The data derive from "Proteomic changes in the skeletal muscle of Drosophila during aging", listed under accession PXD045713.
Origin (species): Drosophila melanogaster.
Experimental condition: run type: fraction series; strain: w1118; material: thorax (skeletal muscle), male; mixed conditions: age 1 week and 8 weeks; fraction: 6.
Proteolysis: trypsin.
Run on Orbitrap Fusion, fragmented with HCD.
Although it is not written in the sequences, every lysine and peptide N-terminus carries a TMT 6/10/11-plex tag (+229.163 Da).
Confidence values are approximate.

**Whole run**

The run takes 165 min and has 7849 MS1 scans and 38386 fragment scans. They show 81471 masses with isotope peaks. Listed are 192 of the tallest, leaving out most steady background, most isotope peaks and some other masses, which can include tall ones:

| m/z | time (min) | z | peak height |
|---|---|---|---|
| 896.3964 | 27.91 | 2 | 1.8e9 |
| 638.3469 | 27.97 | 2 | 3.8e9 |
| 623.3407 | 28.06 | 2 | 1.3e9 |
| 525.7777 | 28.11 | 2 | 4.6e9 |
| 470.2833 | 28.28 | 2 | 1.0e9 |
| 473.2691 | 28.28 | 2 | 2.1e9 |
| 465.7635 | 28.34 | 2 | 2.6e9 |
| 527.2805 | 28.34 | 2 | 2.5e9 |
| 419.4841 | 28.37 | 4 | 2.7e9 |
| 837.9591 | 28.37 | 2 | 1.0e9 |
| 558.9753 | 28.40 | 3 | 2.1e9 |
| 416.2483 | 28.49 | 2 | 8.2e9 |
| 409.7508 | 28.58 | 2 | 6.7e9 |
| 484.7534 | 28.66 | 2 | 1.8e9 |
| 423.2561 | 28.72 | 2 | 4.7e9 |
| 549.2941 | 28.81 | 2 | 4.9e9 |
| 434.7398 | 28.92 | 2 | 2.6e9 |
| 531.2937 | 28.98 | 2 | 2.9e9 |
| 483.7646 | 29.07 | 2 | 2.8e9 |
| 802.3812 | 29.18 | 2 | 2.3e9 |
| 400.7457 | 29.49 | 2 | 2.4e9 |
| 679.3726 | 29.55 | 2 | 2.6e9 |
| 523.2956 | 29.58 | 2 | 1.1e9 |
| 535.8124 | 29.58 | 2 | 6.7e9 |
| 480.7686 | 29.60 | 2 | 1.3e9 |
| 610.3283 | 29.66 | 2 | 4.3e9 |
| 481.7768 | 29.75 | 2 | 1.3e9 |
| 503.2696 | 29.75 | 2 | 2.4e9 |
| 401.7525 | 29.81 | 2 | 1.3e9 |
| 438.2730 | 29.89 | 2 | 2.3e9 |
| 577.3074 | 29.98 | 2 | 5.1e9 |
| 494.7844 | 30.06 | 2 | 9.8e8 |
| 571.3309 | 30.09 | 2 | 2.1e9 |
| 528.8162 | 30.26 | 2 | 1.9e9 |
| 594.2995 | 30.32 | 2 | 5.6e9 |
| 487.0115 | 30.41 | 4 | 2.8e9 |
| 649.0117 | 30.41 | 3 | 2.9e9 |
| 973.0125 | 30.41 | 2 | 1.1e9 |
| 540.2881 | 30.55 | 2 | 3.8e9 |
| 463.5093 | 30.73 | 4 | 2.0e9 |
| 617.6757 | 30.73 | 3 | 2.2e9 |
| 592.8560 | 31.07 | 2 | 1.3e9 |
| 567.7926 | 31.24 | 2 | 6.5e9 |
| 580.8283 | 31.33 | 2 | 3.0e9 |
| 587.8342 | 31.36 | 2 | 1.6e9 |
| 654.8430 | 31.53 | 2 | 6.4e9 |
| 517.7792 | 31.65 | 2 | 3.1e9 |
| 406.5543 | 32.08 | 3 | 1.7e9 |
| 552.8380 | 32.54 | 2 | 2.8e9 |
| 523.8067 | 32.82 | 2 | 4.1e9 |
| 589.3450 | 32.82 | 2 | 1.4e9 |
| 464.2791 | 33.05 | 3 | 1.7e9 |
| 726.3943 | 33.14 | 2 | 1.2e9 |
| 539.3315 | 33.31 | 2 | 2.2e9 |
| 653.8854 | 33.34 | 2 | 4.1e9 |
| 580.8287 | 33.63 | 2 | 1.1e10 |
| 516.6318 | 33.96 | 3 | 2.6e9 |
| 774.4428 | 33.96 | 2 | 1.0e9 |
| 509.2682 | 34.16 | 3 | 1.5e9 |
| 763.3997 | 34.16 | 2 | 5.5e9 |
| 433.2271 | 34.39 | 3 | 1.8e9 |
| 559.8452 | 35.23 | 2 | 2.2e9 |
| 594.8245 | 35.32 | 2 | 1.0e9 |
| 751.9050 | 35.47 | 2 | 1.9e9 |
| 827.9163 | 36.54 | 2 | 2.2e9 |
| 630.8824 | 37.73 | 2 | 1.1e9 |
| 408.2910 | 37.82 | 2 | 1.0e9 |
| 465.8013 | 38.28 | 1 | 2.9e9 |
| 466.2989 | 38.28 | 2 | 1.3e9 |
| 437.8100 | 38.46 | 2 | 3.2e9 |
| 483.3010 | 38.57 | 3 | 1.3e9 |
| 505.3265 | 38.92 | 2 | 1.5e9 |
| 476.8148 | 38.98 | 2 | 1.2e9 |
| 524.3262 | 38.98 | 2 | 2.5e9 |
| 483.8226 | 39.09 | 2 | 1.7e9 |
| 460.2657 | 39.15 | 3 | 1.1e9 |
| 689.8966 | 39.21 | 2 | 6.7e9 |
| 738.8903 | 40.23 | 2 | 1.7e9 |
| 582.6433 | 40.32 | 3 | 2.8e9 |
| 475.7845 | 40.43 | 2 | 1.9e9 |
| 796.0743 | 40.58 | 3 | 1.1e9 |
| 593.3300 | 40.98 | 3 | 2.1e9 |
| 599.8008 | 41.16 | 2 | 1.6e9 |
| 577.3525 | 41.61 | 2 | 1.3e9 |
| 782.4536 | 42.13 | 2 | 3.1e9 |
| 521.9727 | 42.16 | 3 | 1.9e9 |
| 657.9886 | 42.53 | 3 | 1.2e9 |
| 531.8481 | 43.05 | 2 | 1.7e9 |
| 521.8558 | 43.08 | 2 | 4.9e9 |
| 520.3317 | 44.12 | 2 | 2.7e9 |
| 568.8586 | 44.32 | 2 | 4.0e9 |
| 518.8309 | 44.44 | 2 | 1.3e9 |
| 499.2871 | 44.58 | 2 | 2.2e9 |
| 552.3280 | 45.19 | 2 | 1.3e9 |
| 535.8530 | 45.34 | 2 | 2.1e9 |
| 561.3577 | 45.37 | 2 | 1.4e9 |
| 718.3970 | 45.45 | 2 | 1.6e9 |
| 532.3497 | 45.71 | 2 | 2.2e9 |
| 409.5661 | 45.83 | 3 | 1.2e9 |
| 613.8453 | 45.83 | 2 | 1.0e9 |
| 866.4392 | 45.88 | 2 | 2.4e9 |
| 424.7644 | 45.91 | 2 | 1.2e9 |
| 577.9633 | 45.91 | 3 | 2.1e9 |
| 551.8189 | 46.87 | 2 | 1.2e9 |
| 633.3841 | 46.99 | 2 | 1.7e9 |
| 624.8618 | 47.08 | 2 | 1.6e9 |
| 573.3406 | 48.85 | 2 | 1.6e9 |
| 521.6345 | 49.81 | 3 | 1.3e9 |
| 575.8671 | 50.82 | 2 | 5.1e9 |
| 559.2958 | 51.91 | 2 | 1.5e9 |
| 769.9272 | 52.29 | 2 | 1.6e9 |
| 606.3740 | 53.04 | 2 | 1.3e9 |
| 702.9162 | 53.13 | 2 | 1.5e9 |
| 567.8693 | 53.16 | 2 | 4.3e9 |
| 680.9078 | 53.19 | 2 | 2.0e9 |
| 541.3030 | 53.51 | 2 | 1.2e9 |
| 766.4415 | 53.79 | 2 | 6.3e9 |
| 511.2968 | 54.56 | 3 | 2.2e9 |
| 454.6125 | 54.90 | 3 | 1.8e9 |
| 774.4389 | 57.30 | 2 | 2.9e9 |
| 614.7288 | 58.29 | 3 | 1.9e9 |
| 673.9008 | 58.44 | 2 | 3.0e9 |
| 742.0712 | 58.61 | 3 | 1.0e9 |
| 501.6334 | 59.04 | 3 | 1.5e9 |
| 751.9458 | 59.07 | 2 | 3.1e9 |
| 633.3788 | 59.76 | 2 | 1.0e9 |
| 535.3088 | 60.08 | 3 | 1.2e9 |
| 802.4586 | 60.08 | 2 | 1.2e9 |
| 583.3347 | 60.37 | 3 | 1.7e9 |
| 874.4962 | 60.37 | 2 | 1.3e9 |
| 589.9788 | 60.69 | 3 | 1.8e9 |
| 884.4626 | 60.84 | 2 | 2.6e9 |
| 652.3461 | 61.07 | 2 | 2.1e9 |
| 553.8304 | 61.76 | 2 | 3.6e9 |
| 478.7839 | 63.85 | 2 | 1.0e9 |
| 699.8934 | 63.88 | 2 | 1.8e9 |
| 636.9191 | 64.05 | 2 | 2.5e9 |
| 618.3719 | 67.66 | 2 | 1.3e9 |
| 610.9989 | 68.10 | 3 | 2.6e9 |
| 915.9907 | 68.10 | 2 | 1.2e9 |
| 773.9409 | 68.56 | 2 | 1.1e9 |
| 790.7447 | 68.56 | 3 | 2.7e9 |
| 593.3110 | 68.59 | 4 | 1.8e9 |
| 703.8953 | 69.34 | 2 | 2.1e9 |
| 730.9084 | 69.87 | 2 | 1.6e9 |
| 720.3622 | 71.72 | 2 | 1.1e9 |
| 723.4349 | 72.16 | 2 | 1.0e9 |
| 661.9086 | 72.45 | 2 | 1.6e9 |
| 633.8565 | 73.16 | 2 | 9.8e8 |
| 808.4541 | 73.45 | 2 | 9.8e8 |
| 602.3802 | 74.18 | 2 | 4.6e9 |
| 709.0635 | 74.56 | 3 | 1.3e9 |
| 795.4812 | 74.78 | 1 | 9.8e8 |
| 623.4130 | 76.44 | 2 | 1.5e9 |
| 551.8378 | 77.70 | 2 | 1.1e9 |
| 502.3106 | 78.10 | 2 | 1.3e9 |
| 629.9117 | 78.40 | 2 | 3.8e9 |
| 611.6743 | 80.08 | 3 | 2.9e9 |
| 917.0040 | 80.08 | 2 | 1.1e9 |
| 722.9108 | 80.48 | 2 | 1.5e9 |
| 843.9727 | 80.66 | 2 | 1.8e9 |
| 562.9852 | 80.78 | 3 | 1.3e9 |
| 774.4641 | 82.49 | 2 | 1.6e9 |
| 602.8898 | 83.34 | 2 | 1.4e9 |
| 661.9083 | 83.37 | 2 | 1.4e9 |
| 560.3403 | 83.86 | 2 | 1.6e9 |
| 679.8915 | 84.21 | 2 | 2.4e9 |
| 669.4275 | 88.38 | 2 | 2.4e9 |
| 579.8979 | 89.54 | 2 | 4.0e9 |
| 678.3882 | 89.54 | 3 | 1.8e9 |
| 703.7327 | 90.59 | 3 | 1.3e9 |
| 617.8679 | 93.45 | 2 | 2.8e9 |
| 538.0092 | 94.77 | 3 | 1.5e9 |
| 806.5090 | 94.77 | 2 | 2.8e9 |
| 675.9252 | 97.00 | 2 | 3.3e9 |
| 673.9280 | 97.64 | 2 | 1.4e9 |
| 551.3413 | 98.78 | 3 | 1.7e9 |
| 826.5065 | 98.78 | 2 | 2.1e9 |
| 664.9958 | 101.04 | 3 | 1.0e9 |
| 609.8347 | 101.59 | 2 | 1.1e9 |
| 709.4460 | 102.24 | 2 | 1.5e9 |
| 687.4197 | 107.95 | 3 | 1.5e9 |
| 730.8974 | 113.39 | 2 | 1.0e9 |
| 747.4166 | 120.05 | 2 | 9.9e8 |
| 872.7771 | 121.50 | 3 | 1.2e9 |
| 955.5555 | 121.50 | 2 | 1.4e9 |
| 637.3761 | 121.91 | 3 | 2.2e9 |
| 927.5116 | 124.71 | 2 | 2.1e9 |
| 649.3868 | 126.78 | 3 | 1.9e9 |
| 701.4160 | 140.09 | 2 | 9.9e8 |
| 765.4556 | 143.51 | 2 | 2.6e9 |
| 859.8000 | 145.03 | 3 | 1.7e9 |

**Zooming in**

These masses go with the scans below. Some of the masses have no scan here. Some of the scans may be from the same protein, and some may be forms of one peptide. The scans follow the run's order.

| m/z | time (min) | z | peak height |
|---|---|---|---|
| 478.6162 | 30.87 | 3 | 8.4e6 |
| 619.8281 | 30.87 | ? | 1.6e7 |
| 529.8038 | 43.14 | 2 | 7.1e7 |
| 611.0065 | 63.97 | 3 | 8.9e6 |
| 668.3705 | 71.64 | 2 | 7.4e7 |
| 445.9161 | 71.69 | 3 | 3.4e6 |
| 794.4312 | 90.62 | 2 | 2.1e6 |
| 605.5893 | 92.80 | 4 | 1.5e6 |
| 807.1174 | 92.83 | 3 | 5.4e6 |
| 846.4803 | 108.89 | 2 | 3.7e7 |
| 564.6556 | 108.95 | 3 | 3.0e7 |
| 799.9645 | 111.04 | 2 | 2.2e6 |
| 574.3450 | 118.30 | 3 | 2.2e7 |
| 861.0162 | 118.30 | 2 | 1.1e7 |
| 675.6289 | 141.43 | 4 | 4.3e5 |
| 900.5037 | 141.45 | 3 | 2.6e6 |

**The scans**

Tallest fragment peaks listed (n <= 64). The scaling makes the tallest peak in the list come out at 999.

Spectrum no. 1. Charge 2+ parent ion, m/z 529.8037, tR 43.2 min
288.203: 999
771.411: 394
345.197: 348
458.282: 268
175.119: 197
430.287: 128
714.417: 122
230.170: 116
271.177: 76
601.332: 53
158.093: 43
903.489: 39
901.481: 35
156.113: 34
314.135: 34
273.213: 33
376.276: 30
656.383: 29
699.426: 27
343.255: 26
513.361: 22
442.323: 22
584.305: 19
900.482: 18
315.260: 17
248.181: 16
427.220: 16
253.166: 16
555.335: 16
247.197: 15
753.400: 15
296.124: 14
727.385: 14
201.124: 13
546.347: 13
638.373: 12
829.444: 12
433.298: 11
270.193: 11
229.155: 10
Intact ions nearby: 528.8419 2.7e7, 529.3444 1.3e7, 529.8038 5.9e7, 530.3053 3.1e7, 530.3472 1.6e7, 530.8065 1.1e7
Top candidate: DIPTDLR
Assignment confidence: 99%
Close rivals: none in contention
What each peak is:
175.12	y1+
288.20	y2+
601.33	y5+
714.42	y6+
345.20	b1+
458.28	b2+
555.34	b3+
656.38	b4+
771.41	b5+
158.09	y1-NH3+
270.19	y2-H2O+
271.18	y2-NH3+
584.31	y5-NH3+
638.37	b4-H2O+
753.40	b5-H2O+
430.29	a2+
296.12	internal PTD-H2O
314.14	internal PTD
427.22	internal IPTD
230.17	tag ion

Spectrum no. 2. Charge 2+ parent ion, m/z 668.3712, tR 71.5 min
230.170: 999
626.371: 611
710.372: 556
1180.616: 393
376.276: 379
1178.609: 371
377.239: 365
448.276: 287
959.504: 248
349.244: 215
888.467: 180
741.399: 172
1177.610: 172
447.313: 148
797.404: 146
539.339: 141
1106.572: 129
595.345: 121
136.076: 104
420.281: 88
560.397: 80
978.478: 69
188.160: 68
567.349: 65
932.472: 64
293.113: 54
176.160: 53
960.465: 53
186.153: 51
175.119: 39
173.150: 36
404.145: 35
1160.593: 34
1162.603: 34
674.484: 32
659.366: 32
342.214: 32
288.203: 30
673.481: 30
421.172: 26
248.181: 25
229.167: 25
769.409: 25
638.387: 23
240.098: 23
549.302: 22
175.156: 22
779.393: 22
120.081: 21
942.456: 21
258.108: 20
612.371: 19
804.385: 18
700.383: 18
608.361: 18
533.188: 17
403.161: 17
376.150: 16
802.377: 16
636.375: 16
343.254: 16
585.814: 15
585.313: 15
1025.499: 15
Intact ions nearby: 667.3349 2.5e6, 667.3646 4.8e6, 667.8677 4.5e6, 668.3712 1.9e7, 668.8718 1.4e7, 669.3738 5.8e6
Top candidate: FAFDSYK
Assignment confidence: 99%
Close rivals: none in contention
What each peak is:
376.28	y1+
539.34	y2+
626.37	y3+
741.40	y4+
888.47	y5+
959.50	y6+
377.24	b1+
448.28	b2+
595.35	b3+
710.37	b4+
797.40	b5+
960.47	b6+
608.36	y3-H2O+
779.39	b5-H2O+
942.46	b6-H2O+
349.24	a1+
420.28	a2+
567.35	a3+
769.41	a5+
932.47	a6+
659.37	precursor-H2O++
421.17	internal AFDS
120.08	immonium F
136.08	immonium Y
230.17	tag ion

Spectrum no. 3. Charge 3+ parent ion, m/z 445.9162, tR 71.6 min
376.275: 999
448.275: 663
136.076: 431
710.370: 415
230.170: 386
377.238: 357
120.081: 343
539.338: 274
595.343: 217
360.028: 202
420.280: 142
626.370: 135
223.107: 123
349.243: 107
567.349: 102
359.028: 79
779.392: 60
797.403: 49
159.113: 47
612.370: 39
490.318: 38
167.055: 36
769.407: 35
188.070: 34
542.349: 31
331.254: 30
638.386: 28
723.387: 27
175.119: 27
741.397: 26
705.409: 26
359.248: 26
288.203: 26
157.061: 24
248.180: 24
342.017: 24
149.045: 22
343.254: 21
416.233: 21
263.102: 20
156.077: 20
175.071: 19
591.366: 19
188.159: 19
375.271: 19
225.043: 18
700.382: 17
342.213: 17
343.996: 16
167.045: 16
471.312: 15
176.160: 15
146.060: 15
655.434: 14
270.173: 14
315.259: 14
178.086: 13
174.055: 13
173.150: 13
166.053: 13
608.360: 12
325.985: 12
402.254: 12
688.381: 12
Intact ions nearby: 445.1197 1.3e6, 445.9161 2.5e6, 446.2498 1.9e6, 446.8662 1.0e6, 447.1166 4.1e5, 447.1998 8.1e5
The same neutral mass as scan 2, in a different charge state and at about the same time. Recurring here: scan 2's b2+, b3+, b4+, b5+, y1+, y2+, y3+ and y4+.
Top candidate: FAFDSYK
Assignment confidence: 98%
Close rivals: none in contention
What each peak is:
376.28	y1+
539.34	y2+
270.17	y2++
626.37	y3+
741.40	y4+
377.24	b1+
448.28	b2+
595.34	b3+
710.37	b4+
797.40	b5+
359.25	y1-NH3+
608.36	y3-H2O+
723.39	y4-H2O+
779.39	b5-H2O+
349.24	a1+
420.28	a2+
567.35	a3+
769.41	a5+
263.10	internal FD
120.08	immonium F
136.08	immonium Y
230.17	tag ion

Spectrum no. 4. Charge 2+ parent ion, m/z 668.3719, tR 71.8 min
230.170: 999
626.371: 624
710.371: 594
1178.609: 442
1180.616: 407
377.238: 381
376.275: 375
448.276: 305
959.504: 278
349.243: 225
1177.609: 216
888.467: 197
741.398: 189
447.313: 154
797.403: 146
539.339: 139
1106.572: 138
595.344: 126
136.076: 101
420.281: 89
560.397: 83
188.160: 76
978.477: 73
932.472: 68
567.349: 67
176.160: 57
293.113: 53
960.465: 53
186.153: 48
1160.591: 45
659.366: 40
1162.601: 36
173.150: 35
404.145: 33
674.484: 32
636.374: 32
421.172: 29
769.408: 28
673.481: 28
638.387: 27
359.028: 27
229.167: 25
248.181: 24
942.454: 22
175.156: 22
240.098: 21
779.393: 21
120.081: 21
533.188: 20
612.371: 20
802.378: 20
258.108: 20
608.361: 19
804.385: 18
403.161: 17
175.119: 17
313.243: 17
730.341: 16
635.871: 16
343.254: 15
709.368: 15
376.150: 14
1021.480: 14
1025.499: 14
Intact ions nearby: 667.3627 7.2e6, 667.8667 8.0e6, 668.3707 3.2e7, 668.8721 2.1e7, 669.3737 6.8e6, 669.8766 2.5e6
The same precursor as scan 2 and at about the same time. The peaks in common include scan 2's b5+, b6+, y1+, y2+, y3+, y4+, y5+ and y6+.
Top candidate: FAFDSYK
Assignment confidence: 99%
Close rivals: none in contention
What each peak is:
376.28	y1+
539.34	y2+
626.37	y3+
741.40	y4+
888.47	y5+
959.50	y6+
377.24	b1+
448.28	b2+
595.34	b3+
710.37	b4+
797.40	b5+
960.47	b6+
608.36	y3-H2O+
779.39	b5-H2O+
942.45	b6-H2O+
349.24	a1+
420.28	a2+
567.35	a3+
769.41	a5+
932.47	a6+
659.37	precursor-H2O++
421.17	internal AFDS
120.08	immonium F
136.08	immonium Y
230.17	tag ion

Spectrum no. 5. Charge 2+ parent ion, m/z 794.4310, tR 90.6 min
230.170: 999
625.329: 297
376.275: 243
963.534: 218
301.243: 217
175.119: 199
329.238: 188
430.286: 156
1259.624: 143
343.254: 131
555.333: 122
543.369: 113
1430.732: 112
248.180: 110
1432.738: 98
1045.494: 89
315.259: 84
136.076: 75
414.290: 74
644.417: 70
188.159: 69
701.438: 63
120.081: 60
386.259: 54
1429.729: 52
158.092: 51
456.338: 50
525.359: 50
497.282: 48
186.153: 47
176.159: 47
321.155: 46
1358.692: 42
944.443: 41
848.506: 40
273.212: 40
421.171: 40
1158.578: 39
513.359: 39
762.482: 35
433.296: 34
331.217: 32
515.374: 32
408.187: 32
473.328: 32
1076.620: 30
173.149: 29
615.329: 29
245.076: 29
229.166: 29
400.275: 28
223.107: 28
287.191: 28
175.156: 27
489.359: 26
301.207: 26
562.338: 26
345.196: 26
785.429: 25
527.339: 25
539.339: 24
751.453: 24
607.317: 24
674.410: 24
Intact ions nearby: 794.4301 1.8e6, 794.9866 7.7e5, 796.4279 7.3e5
Top candidate: VTITGFDLSSYR
Assignment confidence: 99%
Close rivals: none in contention
What each peak is:
175.12	y1+
625.33	y5+
944.44	y8+
1045.49	y9+
1158.58	y10+
1259.62	y11+
329.24	b1+
430.29	b2+
543.37	b3+
644.42	b4+
701.44	b5+
848.51	b6+
963.53	b7+
1076.62	b8+
158.09	y1-NH3+
321.16	y2-NH3+
408.19	y3-NH3+
607.32	y5-H2O+
525.36	b3-H2O+
301.24	a1+
515.37	a3+
785.43	precursor-H2O++
421.17	internal TGFD
120.08	immonium F
136.08	immonium Y
230.17	tag ion

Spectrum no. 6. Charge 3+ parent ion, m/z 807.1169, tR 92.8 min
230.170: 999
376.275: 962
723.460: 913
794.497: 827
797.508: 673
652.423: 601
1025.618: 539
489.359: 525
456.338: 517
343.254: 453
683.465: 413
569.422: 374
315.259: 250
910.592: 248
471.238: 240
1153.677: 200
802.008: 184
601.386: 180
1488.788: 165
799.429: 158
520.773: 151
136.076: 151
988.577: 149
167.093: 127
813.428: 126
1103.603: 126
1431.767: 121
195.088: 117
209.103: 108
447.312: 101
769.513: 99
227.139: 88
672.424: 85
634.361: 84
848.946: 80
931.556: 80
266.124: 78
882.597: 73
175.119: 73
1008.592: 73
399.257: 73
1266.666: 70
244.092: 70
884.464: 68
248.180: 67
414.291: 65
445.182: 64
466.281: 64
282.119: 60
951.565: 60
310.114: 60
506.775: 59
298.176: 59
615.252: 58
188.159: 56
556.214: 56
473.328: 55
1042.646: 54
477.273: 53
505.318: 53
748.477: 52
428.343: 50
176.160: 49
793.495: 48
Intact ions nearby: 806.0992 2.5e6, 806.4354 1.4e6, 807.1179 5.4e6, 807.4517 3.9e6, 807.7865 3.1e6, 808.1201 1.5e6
Top candidate: ILLNNIDQYDGHAAYIK
Assignment confidence: 99%
Close rivals: none in contention
What each peak is:
376.28	y1+
489.36	y2+
652.42	y3+
723.46	y4+
794.50	y5+
931.56	y6+
466.28	y6++
988.58	y7+
1103.60	y8+
1266.67	y9+
343.25	b1+
456.34	b2+
569.42	b3+
683.47	b4+
797.51	b5+
910.59	b6+
1025.62	b7+
1153.68	b8+
1431.77	b10+
1488.79	b11+
813.43	b12++
848.95	b13++
884.46	b14++
1008.59	b7-NH3+
315.26	a1+
428.34	a2+
769.51	a5+
882.60	a6+
167.09	internal GH-CO
195.09	internal GH
209.10	internal HA
244.09	internal DQ
266.12	internal GHA
310.11	internal DGH
136.08	immonium Y
230.17	tag ion

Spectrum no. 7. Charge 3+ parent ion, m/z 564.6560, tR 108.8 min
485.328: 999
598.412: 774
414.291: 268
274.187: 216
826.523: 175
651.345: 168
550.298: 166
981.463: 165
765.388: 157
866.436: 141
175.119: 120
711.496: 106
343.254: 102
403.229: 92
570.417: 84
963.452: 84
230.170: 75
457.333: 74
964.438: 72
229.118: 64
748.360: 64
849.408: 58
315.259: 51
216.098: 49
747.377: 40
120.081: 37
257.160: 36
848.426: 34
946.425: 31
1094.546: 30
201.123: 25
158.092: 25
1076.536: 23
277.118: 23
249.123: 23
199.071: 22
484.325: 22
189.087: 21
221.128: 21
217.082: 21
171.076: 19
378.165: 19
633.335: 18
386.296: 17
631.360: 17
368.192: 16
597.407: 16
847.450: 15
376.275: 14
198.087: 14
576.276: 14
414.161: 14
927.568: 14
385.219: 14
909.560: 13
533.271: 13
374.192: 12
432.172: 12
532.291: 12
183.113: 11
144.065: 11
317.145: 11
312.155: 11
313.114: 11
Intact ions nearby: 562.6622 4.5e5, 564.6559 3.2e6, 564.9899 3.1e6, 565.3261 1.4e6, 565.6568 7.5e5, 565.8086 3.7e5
Top candidate: IAAILDTNTFEVR
Assignment confidence: 99%
Close rivals: none in contention
What each peak is:
175.12	y1+
274.19	y2+
403.23	y3+
550.30	y4+
651.35	y5+
765.39	y6+
866.44	y7+
981.46	y8+
1094.55	y9+
343.25	b1+
414.29	b2+
485.33	b3+
598.41	b4+
711.50	b5+
826.52	b6+
927.57	b7+
158.09	y1-NH3+
257.16	y2-NH3+
385.22	y3-H2O+
532.29	y4-H2O+
533.27	y4-NH3+
633.34	y5-H2O+
747.38	y6-H2O+
748.36	y6-NH3+
374.19	y6-H2O++
848.43	y7-H2O+
849.41	y7-NH3+
963.45	y8-H2O+
964.44	y8-NH3+
1076.54	y9-H2O+
909.56	b7-H2O+
315.26	a1+
386.30	a2+
457.33	a3+
570.42	a4+
189.09	internal DT-CO
198.09	internal TN-H2O
199.07	internal DT-H2O
201.12	internal LD-CO
216.10	internal TN
217.08	internal DT
221.13	internal TF-CO
229.12	internal LD
249.12	internal TF
277.12	internal FE
317.15	internal TNT
378.17	internal TFE
432.17	internal DTNT
120.08	immonium F
230.17	tag ion

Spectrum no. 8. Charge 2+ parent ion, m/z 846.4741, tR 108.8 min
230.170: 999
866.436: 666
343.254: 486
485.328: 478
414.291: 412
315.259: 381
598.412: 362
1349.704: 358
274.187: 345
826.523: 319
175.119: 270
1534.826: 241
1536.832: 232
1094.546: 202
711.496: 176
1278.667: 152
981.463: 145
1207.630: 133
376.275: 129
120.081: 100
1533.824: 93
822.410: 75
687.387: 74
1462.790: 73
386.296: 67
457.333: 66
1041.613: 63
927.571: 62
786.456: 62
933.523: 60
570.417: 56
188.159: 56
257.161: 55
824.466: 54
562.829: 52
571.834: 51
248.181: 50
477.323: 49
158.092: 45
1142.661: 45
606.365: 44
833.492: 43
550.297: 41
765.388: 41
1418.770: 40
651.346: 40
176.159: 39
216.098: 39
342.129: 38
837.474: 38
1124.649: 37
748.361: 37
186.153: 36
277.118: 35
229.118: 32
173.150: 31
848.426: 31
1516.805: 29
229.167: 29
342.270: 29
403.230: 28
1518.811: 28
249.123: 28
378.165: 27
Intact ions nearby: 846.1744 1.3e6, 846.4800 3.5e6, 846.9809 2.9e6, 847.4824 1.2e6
The same neutral mass as scan 7, in a different charge state and at about the same time. The peaks in common include that scan's y2+, y3+, y4+, y5+, y6+, y7+, y8+ and y9+.
Top candidate: IAAILDTNTFEVR
Assignment confidence: 90%
Close rivals: none in contention
What each peak is:
175.12	y1+
274.19	y2+
403.23	y3+
550.30	y4+
651.35	y5+
765.39	y6+
866.44	y7+
981.46	y8+
1094.55	y9+
1207.63	y10+
1278.67	y11+
1349.70	y12+
343.25	b1+
414.29	b2+
485.33	b3+
598.41	b4+
711.50	b5+
826.52	b6+
927.57	b7+
1041.61	b8+
1142.66	b9+
1418.77	b11+
158.09	y1-NH3+
257.16	y2-NH3+
748.36	y6-NH3+
848.43	y7-H2O+
1124.65	b9-H2O+
315.26	a1+
386.30	a2+
457.33	a3+
570.42	a4+
837.47	precursor-H2O++
216.10	internal TN
229.12	internal LD
249.12	internal TF
277.12	internal FE
378.17	internal TFE
120.08	immonium F
230.17	tag ion

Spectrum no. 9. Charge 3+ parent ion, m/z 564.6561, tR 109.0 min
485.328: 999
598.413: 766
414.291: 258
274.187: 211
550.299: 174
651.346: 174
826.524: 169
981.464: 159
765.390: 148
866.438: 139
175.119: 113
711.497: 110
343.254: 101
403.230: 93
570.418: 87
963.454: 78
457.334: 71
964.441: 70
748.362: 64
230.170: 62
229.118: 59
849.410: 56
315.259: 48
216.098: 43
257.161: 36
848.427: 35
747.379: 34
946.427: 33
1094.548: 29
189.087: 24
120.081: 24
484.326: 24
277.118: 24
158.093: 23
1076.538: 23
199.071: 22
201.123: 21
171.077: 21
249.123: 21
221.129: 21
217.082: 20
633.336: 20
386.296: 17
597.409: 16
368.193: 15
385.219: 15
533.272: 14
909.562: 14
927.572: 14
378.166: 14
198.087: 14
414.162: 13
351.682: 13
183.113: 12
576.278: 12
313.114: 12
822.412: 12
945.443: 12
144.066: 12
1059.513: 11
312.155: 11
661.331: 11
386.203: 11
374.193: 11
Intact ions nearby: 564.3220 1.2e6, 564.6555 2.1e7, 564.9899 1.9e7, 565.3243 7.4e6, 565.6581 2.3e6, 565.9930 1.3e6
Same precursor as scan 7 and at about the same time. Recurring here: scan 7's y2+, y3+, y4+, y5+, y6+, y7+, y8+ and y9+.
Top candidate: IAAILDTNTFEVR
Assignment confidence: 99%
Close rivals: none in contention
What each peak is:
175.12	y1+
274.19	y2+
403.23	y3+
550.30	y4+
651.35	y5+
765.39	y6+
866.44	y7+
981.46	y8+
1094.55	y9+
343.25	b1+
414.29	b2+
485.33	b3+
598.41	b4+
711.50	b5+
826.52	b6+
927.57	b7+
158.09	y1-NH3+
257.16	y2-NH3+
385.22	y3-H2O+
386.20	y3-NH3+
533.27	y4-NH3+
633.34	y5-H2O+
747.38	y6-H2O+
748.36	y6-NH3+
374.19	y6-H2O++
848.43	y7-H2O+
849.41	y7-NH3+
963.45	y8-H2O+
964.44	y8-NH3+
1076.54	y9-H2O+
909.56	b7-H2O+
315.26	a1+
386.30	a2+
457.33	a3+
570.42	a4+
189.09	internal DT-CO
198.09	internal TN-H2O
199.07	internal DT-H2O
201.12	internal LD-CO
216.10	internal TN
217.08	internal DT
221.13	internal TF-CO
229.12	internal LD
249.12	internal TF
277.12	internal FE
378.17	internal TFE
120.08	immonium F
230.17	tag ion

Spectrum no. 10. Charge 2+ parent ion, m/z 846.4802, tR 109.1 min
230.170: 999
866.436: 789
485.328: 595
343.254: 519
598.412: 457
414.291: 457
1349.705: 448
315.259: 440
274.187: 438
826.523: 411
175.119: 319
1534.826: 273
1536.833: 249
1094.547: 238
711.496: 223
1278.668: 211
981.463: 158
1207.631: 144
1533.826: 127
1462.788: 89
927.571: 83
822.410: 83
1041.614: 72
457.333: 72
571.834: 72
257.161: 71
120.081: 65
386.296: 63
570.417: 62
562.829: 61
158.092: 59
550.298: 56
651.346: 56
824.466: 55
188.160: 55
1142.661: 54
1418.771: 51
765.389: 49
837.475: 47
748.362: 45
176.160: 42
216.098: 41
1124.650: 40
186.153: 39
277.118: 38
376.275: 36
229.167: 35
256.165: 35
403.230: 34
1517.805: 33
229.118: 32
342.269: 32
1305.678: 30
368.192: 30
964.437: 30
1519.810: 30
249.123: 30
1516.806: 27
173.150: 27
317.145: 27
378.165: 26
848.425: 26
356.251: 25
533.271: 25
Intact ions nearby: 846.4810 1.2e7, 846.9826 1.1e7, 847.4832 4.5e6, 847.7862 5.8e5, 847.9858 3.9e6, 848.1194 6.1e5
The same neutral mass as scan 7, at another charge and at about the same time. The peaks in common include that scan's y2+, y3+, y4+, y5+, y6+, y7+, y8+ and y9+.
Top candidate: IAAILDTNTFEVR
Assignment confidence: 99%
Close rivals: none in contention
What each peak is:
175.12	y1+
274.19	y2+
403.23	y3+
550.30	y4+
651.35	y5+
765.39	y6+
866.44	y7+
981.46	y8+
1094.55	y9+
1207.63	y10+
1278.67	y11+
1349.71	y12+
343.25	b1+
414.29	b2+
485.33	b3+
598.41	b4+
711.50	b5+
826.52	b6+
927.57	b7+
1041.61	b8+
1142.66	b9+
1418.77	b11+
158.09	y1-NH3+
257.16	y2-NH3+
533.27	y4-NH3+
748.36	y6-NH3+
848.43	y7-H2O+
964.44	y8-NH3+
1124.65	b9-H2O+
315.26	a1+
386.30	a2+
457.33	a3+
570.42	a4+
837.48	precursor-H2O++
216.10	internal TN
229.12	internal LD
249.12	internal TF
256.17	internal AAI
277.12	internal FE
317.15	internal TNT
378.17	internal TFE
120.08	immonium F
230.17	tag ion

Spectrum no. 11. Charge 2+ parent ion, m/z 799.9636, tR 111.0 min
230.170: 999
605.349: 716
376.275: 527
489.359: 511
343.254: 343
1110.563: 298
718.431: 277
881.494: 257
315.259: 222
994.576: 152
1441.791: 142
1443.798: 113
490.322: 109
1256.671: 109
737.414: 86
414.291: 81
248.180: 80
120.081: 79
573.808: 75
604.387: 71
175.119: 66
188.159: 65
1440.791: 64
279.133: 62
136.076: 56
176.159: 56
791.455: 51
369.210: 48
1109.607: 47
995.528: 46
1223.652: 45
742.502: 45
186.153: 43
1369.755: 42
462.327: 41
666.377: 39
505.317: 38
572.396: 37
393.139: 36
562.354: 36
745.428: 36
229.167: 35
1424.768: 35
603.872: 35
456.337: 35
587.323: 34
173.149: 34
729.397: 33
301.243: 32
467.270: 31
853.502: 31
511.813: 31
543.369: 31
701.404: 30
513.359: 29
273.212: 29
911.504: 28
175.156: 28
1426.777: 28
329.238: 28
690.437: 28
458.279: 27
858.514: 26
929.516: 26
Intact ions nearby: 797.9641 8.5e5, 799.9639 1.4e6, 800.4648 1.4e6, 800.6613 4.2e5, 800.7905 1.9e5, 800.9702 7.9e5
Top candidate: LFDIYNDIK
Assignment confidence: 99%
Close rivals: none in contention
What each peak is:
376.28	y1+
489.36	y2+
604.39	y3+
994.58	y6+
1109.61	y7+
1256.67	y8+
343.25	b1+
490.32	b2+
605.35	b3+
718.43	b4+
881.49	b5+
995.53	b6+
1110.56	b7+
1223.65	b8+
701.40	y4-NH3+
315.26	a1+
462.33	a2+
690.44	a4+
853.50	a5+
791.46	precursor-NH3++
393.14	internal YND
120.08	immonium F
136.08	immonium Y
230.17	tag ion

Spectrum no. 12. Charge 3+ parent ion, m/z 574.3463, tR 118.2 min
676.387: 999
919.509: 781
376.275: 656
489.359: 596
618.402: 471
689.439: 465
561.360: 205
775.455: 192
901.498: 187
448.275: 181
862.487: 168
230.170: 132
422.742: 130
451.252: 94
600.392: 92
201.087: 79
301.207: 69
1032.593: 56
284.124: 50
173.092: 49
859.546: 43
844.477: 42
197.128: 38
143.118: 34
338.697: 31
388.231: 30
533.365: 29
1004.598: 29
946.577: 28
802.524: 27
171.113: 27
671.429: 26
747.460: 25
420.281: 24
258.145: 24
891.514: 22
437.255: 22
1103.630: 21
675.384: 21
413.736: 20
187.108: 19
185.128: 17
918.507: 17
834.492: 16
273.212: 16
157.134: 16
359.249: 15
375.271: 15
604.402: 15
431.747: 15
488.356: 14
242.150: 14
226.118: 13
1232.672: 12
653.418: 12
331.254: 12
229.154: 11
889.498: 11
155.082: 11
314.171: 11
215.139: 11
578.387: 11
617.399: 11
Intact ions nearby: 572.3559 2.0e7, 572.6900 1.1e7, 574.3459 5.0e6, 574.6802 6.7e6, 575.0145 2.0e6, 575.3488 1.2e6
Top candidate: AFIDVSGLAELK
Assignment confidence: 99%
Close rivals: none in contention
What each peak is:
376.28	y1+
489.36	y2+
618.40	y3+
689.44	y4+
802.52	y5+
859.55	y6+
946.58	y7+
301.21	b1+
448.28	b2+
561.36	b3+
676.39	b4+
775.46	b5+
862.49	b6+
919.51	b7+
1032.59	b8+
1103.63	b9+
1232.67	b10+
359.25	y1-NH3+
600.39	y3-H2O+
671.43	y4-H2O+
844.48	b6-H2O+
901.50	b7-H2O+
273.21	a1+
420.28	a2+
533.37	a3+
747.46	a5+
834.49	a6+
891.51	a7+
1004.60	a8+
143.12	internal GL-CO
157.13	internal LA-CO
171.11	internal GL
173.09	internal AE-CO
185.13	internal LA
187.11	internal VS
201.09	internal AE
242.15	internal GLA
258.15	internal SGL
314.17	internal LAE
230.17	tag ion

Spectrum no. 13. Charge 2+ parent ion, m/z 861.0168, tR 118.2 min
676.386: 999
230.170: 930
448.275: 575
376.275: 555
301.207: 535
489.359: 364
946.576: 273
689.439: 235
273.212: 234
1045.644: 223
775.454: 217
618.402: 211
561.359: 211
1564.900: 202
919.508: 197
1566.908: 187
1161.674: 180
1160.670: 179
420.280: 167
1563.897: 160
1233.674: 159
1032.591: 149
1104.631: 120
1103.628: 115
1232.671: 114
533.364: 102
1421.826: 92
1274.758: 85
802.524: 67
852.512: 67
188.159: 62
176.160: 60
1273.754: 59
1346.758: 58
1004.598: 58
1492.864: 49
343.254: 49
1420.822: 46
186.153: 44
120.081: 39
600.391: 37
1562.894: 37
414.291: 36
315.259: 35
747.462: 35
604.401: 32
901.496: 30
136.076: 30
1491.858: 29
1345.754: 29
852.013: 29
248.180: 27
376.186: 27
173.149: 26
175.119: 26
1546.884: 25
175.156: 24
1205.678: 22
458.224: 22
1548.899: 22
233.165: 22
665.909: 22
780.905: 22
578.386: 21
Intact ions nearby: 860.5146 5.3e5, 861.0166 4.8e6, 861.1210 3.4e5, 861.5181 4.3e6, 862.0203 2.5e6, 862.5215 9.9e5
Same neutral mass as scan 12, in a different charge state and at about the same time. Recurring here: that scan's b9+, b10+, y1+, y2+, y3+, y4+, y5+ and y7+.
Top candidate: AFIDVSGLAELK
Assignment confidence: 99%
Close rivals: none in contention
What each peak is:
376.28	y1+
489.36	y2+
618.40	y3+
689.44	y4+
802.52	y5+
946.58	y7+
1045.64	y8+
1160.67	y9+
1273.75	y10+
1420.82	y11+
301.21	b1+
448.28	b2+
561.36	b3+
676.39	b4+
775.45	b5+
919.51	b7+
1032.59	b8+
1103.63	b9+
1232.67	b10+
1345.75	b11+
600.39	y3-H2O+
901.50	b7-H2O+
273.21	a1+
420.28	a2+
533.36	a3+
747.46	a5+
1004.60	a8+
852.01	precursor-H2O++
376.19	internal FID
120.08	immonium F
230.17	tag ion
1104.63	b9+ iso1
1161.67	y9+ iso1
1233.67	b10+ iso1
1274.76	y10+ iso1

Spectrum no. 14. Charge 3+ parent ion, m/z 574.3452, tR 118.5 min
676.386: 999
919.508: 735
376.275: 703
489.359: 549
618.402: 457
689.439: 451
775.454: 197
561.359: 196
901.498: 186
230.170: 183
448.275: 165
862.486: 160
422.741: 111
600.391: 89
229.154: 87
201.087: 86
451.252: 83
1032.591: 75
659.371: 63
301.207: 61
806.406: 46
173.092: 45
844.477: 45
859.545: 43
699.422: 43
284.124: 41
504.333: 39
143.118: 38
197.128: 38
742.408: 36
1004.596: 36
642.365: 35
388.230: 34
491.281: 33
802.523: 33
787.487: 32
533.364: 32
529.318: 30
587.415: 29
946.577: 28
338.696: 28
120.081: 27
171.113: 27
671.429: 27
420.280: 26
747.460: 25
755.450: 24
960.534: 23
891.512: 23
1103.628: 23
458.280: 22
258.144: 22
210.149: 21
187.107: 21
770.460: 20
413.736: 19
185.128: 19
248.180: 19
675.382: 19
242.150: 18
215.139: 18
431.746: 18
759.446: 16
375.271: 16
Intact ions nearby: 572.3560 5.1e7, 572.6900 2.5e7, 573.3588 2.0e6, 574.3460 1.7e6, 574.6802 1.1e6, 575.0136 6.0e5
Same precursor as scan 12 and at about the same time. Shared peaks include that scan's b9+, y1+, y2+, y3+, y4+, y5+, y6+ and y7+.
Top candidate: AFIDVSGLAELK
Assignment confidence: 99%
Close rivals: none in contention
What each peak is:
376.28	y1+
489.36	y2+
618.40	y3+
689.44	y4+
802.52	y5+
859.55	y6+
946.58	y7+
301.21	b1+
448.28	b2+
561.36	b3+
676.39	b4+
775.45	b5+
862.49	b6+
919.51	b7+
1032.59	b8+
1103.63	b9+
600.39	y3-H2O+
671.43	y4-H2O+
844.48	b6-H2O+
901.50	b7-H2O+
420.28	a2+
533.36	a3+
747.46	a5+
891.51	a7+
1004.60	a8+
143.12	internal GL-CO
171.11	internal GL
173.09	internal AE-CO
185.13	internal LA
187.11	internal VS
201.09	internal AE
242.15	internal GLA
258.14	internal SGL
120.08	immonium F
230.17	tag ion

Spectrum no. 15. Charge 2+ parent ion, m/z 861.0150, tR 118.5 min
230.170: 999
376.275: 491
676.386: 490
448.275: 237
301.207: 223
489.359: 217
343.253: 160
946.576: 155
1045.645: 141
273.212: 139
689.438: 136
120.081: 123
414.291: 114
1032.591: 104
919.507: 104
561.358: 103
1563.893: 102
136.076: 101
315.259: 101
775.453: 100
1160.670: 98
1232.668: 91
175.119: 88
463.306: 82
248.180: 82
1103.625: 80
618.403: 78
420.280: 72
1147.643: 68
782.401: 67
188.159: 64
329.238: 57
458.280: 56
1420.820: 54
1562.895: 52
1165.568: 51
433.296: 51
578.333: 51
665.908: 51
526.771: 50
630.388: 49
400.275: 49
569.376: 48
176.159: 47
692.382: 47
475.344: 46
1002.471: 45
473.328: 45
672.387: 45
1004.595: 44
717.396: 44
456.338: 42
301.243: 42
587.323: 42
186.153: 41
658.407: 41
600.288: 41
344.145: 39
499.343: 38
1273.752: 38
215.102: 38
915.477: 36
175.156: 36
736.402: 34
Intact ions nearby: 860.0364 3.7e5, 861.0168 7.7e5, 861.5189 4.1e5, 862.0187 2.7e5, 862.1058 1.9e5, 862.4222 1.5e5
Same neutral mass as scan 12, in a different charge state and at about the same time. Recurring here: that scan's b8+, b9+, b10+, y1+, y2+, y3+, y4+ and y7+.
Top candidate: AFIDVSGLAELK
Assignment confidence: 99%
Close rivals: none in contention
What each peak is:
376.28	y1+
489.36	y2+
618.40	y3+
689.44	y4+
946.58	y7+
1045.65	y8+
1160.67	y9+
1273.75	y10+
1420.82	y11+
301.21	b1+
448.28	b2+
561.36	b3+
676.39	b4+
775.45	b5+
919.51	b7+
1032.59	b8+
1103.63	b9+
1232.67	b10+
273.21	a1+
420.28	a2+
1004.60	a8+
215.10	internal DV
120.08	immonium F
230.17	tag ion

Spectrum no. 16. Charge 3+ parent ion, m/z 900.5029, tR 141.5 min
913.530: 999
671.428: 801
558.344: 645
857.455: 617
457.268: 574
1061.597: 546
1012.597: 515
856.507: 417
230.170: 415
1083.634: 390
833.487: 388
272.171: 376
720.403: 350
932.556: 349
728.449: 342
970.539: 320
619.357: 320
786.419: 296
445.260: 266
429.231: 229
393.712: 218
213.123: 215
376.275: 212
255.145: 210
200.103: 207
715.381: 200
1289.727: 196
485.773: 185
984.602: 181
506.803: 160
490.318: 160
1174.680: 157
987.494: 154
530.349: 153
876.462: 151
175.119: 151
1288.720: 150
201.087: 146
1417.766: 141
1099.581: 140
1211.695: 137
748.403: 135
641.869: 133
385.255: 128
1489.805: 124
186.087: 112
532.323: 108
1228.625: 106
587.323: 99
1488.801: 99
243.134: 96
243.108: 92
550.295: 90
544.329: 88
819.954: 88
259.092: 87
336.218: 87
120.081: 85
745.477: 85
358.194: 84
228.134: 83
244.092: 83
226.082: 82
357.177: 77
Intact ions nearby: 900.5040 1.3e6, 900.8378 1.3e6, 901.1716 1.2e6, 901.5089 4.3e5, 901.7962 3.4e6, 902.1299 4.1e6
Top candidate: SQLLGQGVAQAENIEVLTSFLPR
Assignment confidence: 99%
Close rivals: none in contention
What each peak is:
175.12	y1+
272.17	y2+
385.26	y3+
532.32	y4+
619.36	y5+
720.40	y6+
833.49	y7+
932.56	y8+
1061.60	y9+
1174.68	y10+
1288.72	y11+
1417.77	y12+
1488.80	y13+
445.26	b2+
558.34	b3+
671.43	b4+
728.45	b5+
856.51	b6+
913.53	b7+
1012.60	b8+
1083.63	b9+
1211.70	b10+
255.15	y2-NH3+
530.35	a3+
984.60	a8+
186.09	internal GQ
200.10	internal AQ
201.09	internal AE
226.08	internal EN-H2O
228.13	internal NI
243.11	internal GQG
243.13	internal IE
244.09	internal EN
357.18	internal ENI
120.08	immonium F
230.17	tag ion
1289.73	y11+ iso1
1489.81	y13+ iso1

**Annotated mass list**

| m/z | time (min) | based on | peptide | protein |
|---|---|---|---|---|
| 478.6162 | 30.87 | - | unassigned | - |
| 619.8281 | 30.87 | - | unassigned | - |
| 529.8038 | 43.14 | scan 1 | DIPTDLR | AOX1 |
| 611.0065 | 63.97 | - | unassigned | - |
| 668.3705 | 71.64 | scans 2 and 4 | FAFDSYK | AOX1 |
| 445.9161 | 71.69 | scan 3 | FAFDSYK | AOX1 |
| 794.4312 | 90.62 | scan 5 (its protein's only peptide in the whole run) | VTITGFDLSSYR | Tpst (rests on one peptide) |
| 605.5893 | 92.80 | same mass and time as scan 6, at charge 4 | ILLNNIDQYDGHAAYIK | GH11066p (Q9VBS3) |
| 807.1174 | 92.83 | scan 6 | ILLNNIDQYDGHAAYIK | GH11066p (Q9VBS3) |
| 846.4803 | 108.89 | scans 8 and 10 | IAAILDTNTFEVR | SmydA-2 |
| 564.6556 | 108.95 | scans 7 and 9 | IAAILDTNTFEVR | SmydA-2 |
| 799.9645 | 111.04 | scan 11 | LFDIYNDIK | GH11066p (Q9VBS3) |
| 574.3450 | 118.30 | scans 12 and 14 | AFIDVSGLAELK | AOX1 |
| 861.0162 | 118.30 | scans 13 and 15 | AFIDVSGLAELK | AOX1 |
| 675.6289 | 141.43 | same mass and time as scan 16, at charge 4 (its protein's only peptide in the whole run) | SQLLGQGVAQAENIEVLTSFLPR | RH52220p (Q9VXV1) (rests on one peptide) |
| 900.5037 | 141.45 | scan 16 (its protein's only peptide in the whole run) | SQLLGQGVAQAENIEVLTSFLPR | RH52220p (Q9VXV1) (rests on one peptide) |

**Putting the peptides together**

- Scans 1, 2, 3, 4, 12, 13, 14 and 15: 3 peptides of Aldehyde oxidase 1 (AOX1, Q9VF53). These scans cover residues 257-268, 395-401 and 1190-1196 of its 1273 residues.
- Scans 6 and 11: 2 peptides of GH11066p (Dmel\CG10560, Q9VBS3). These scans cover residues 213-229 and 238-246 of its 414 residues.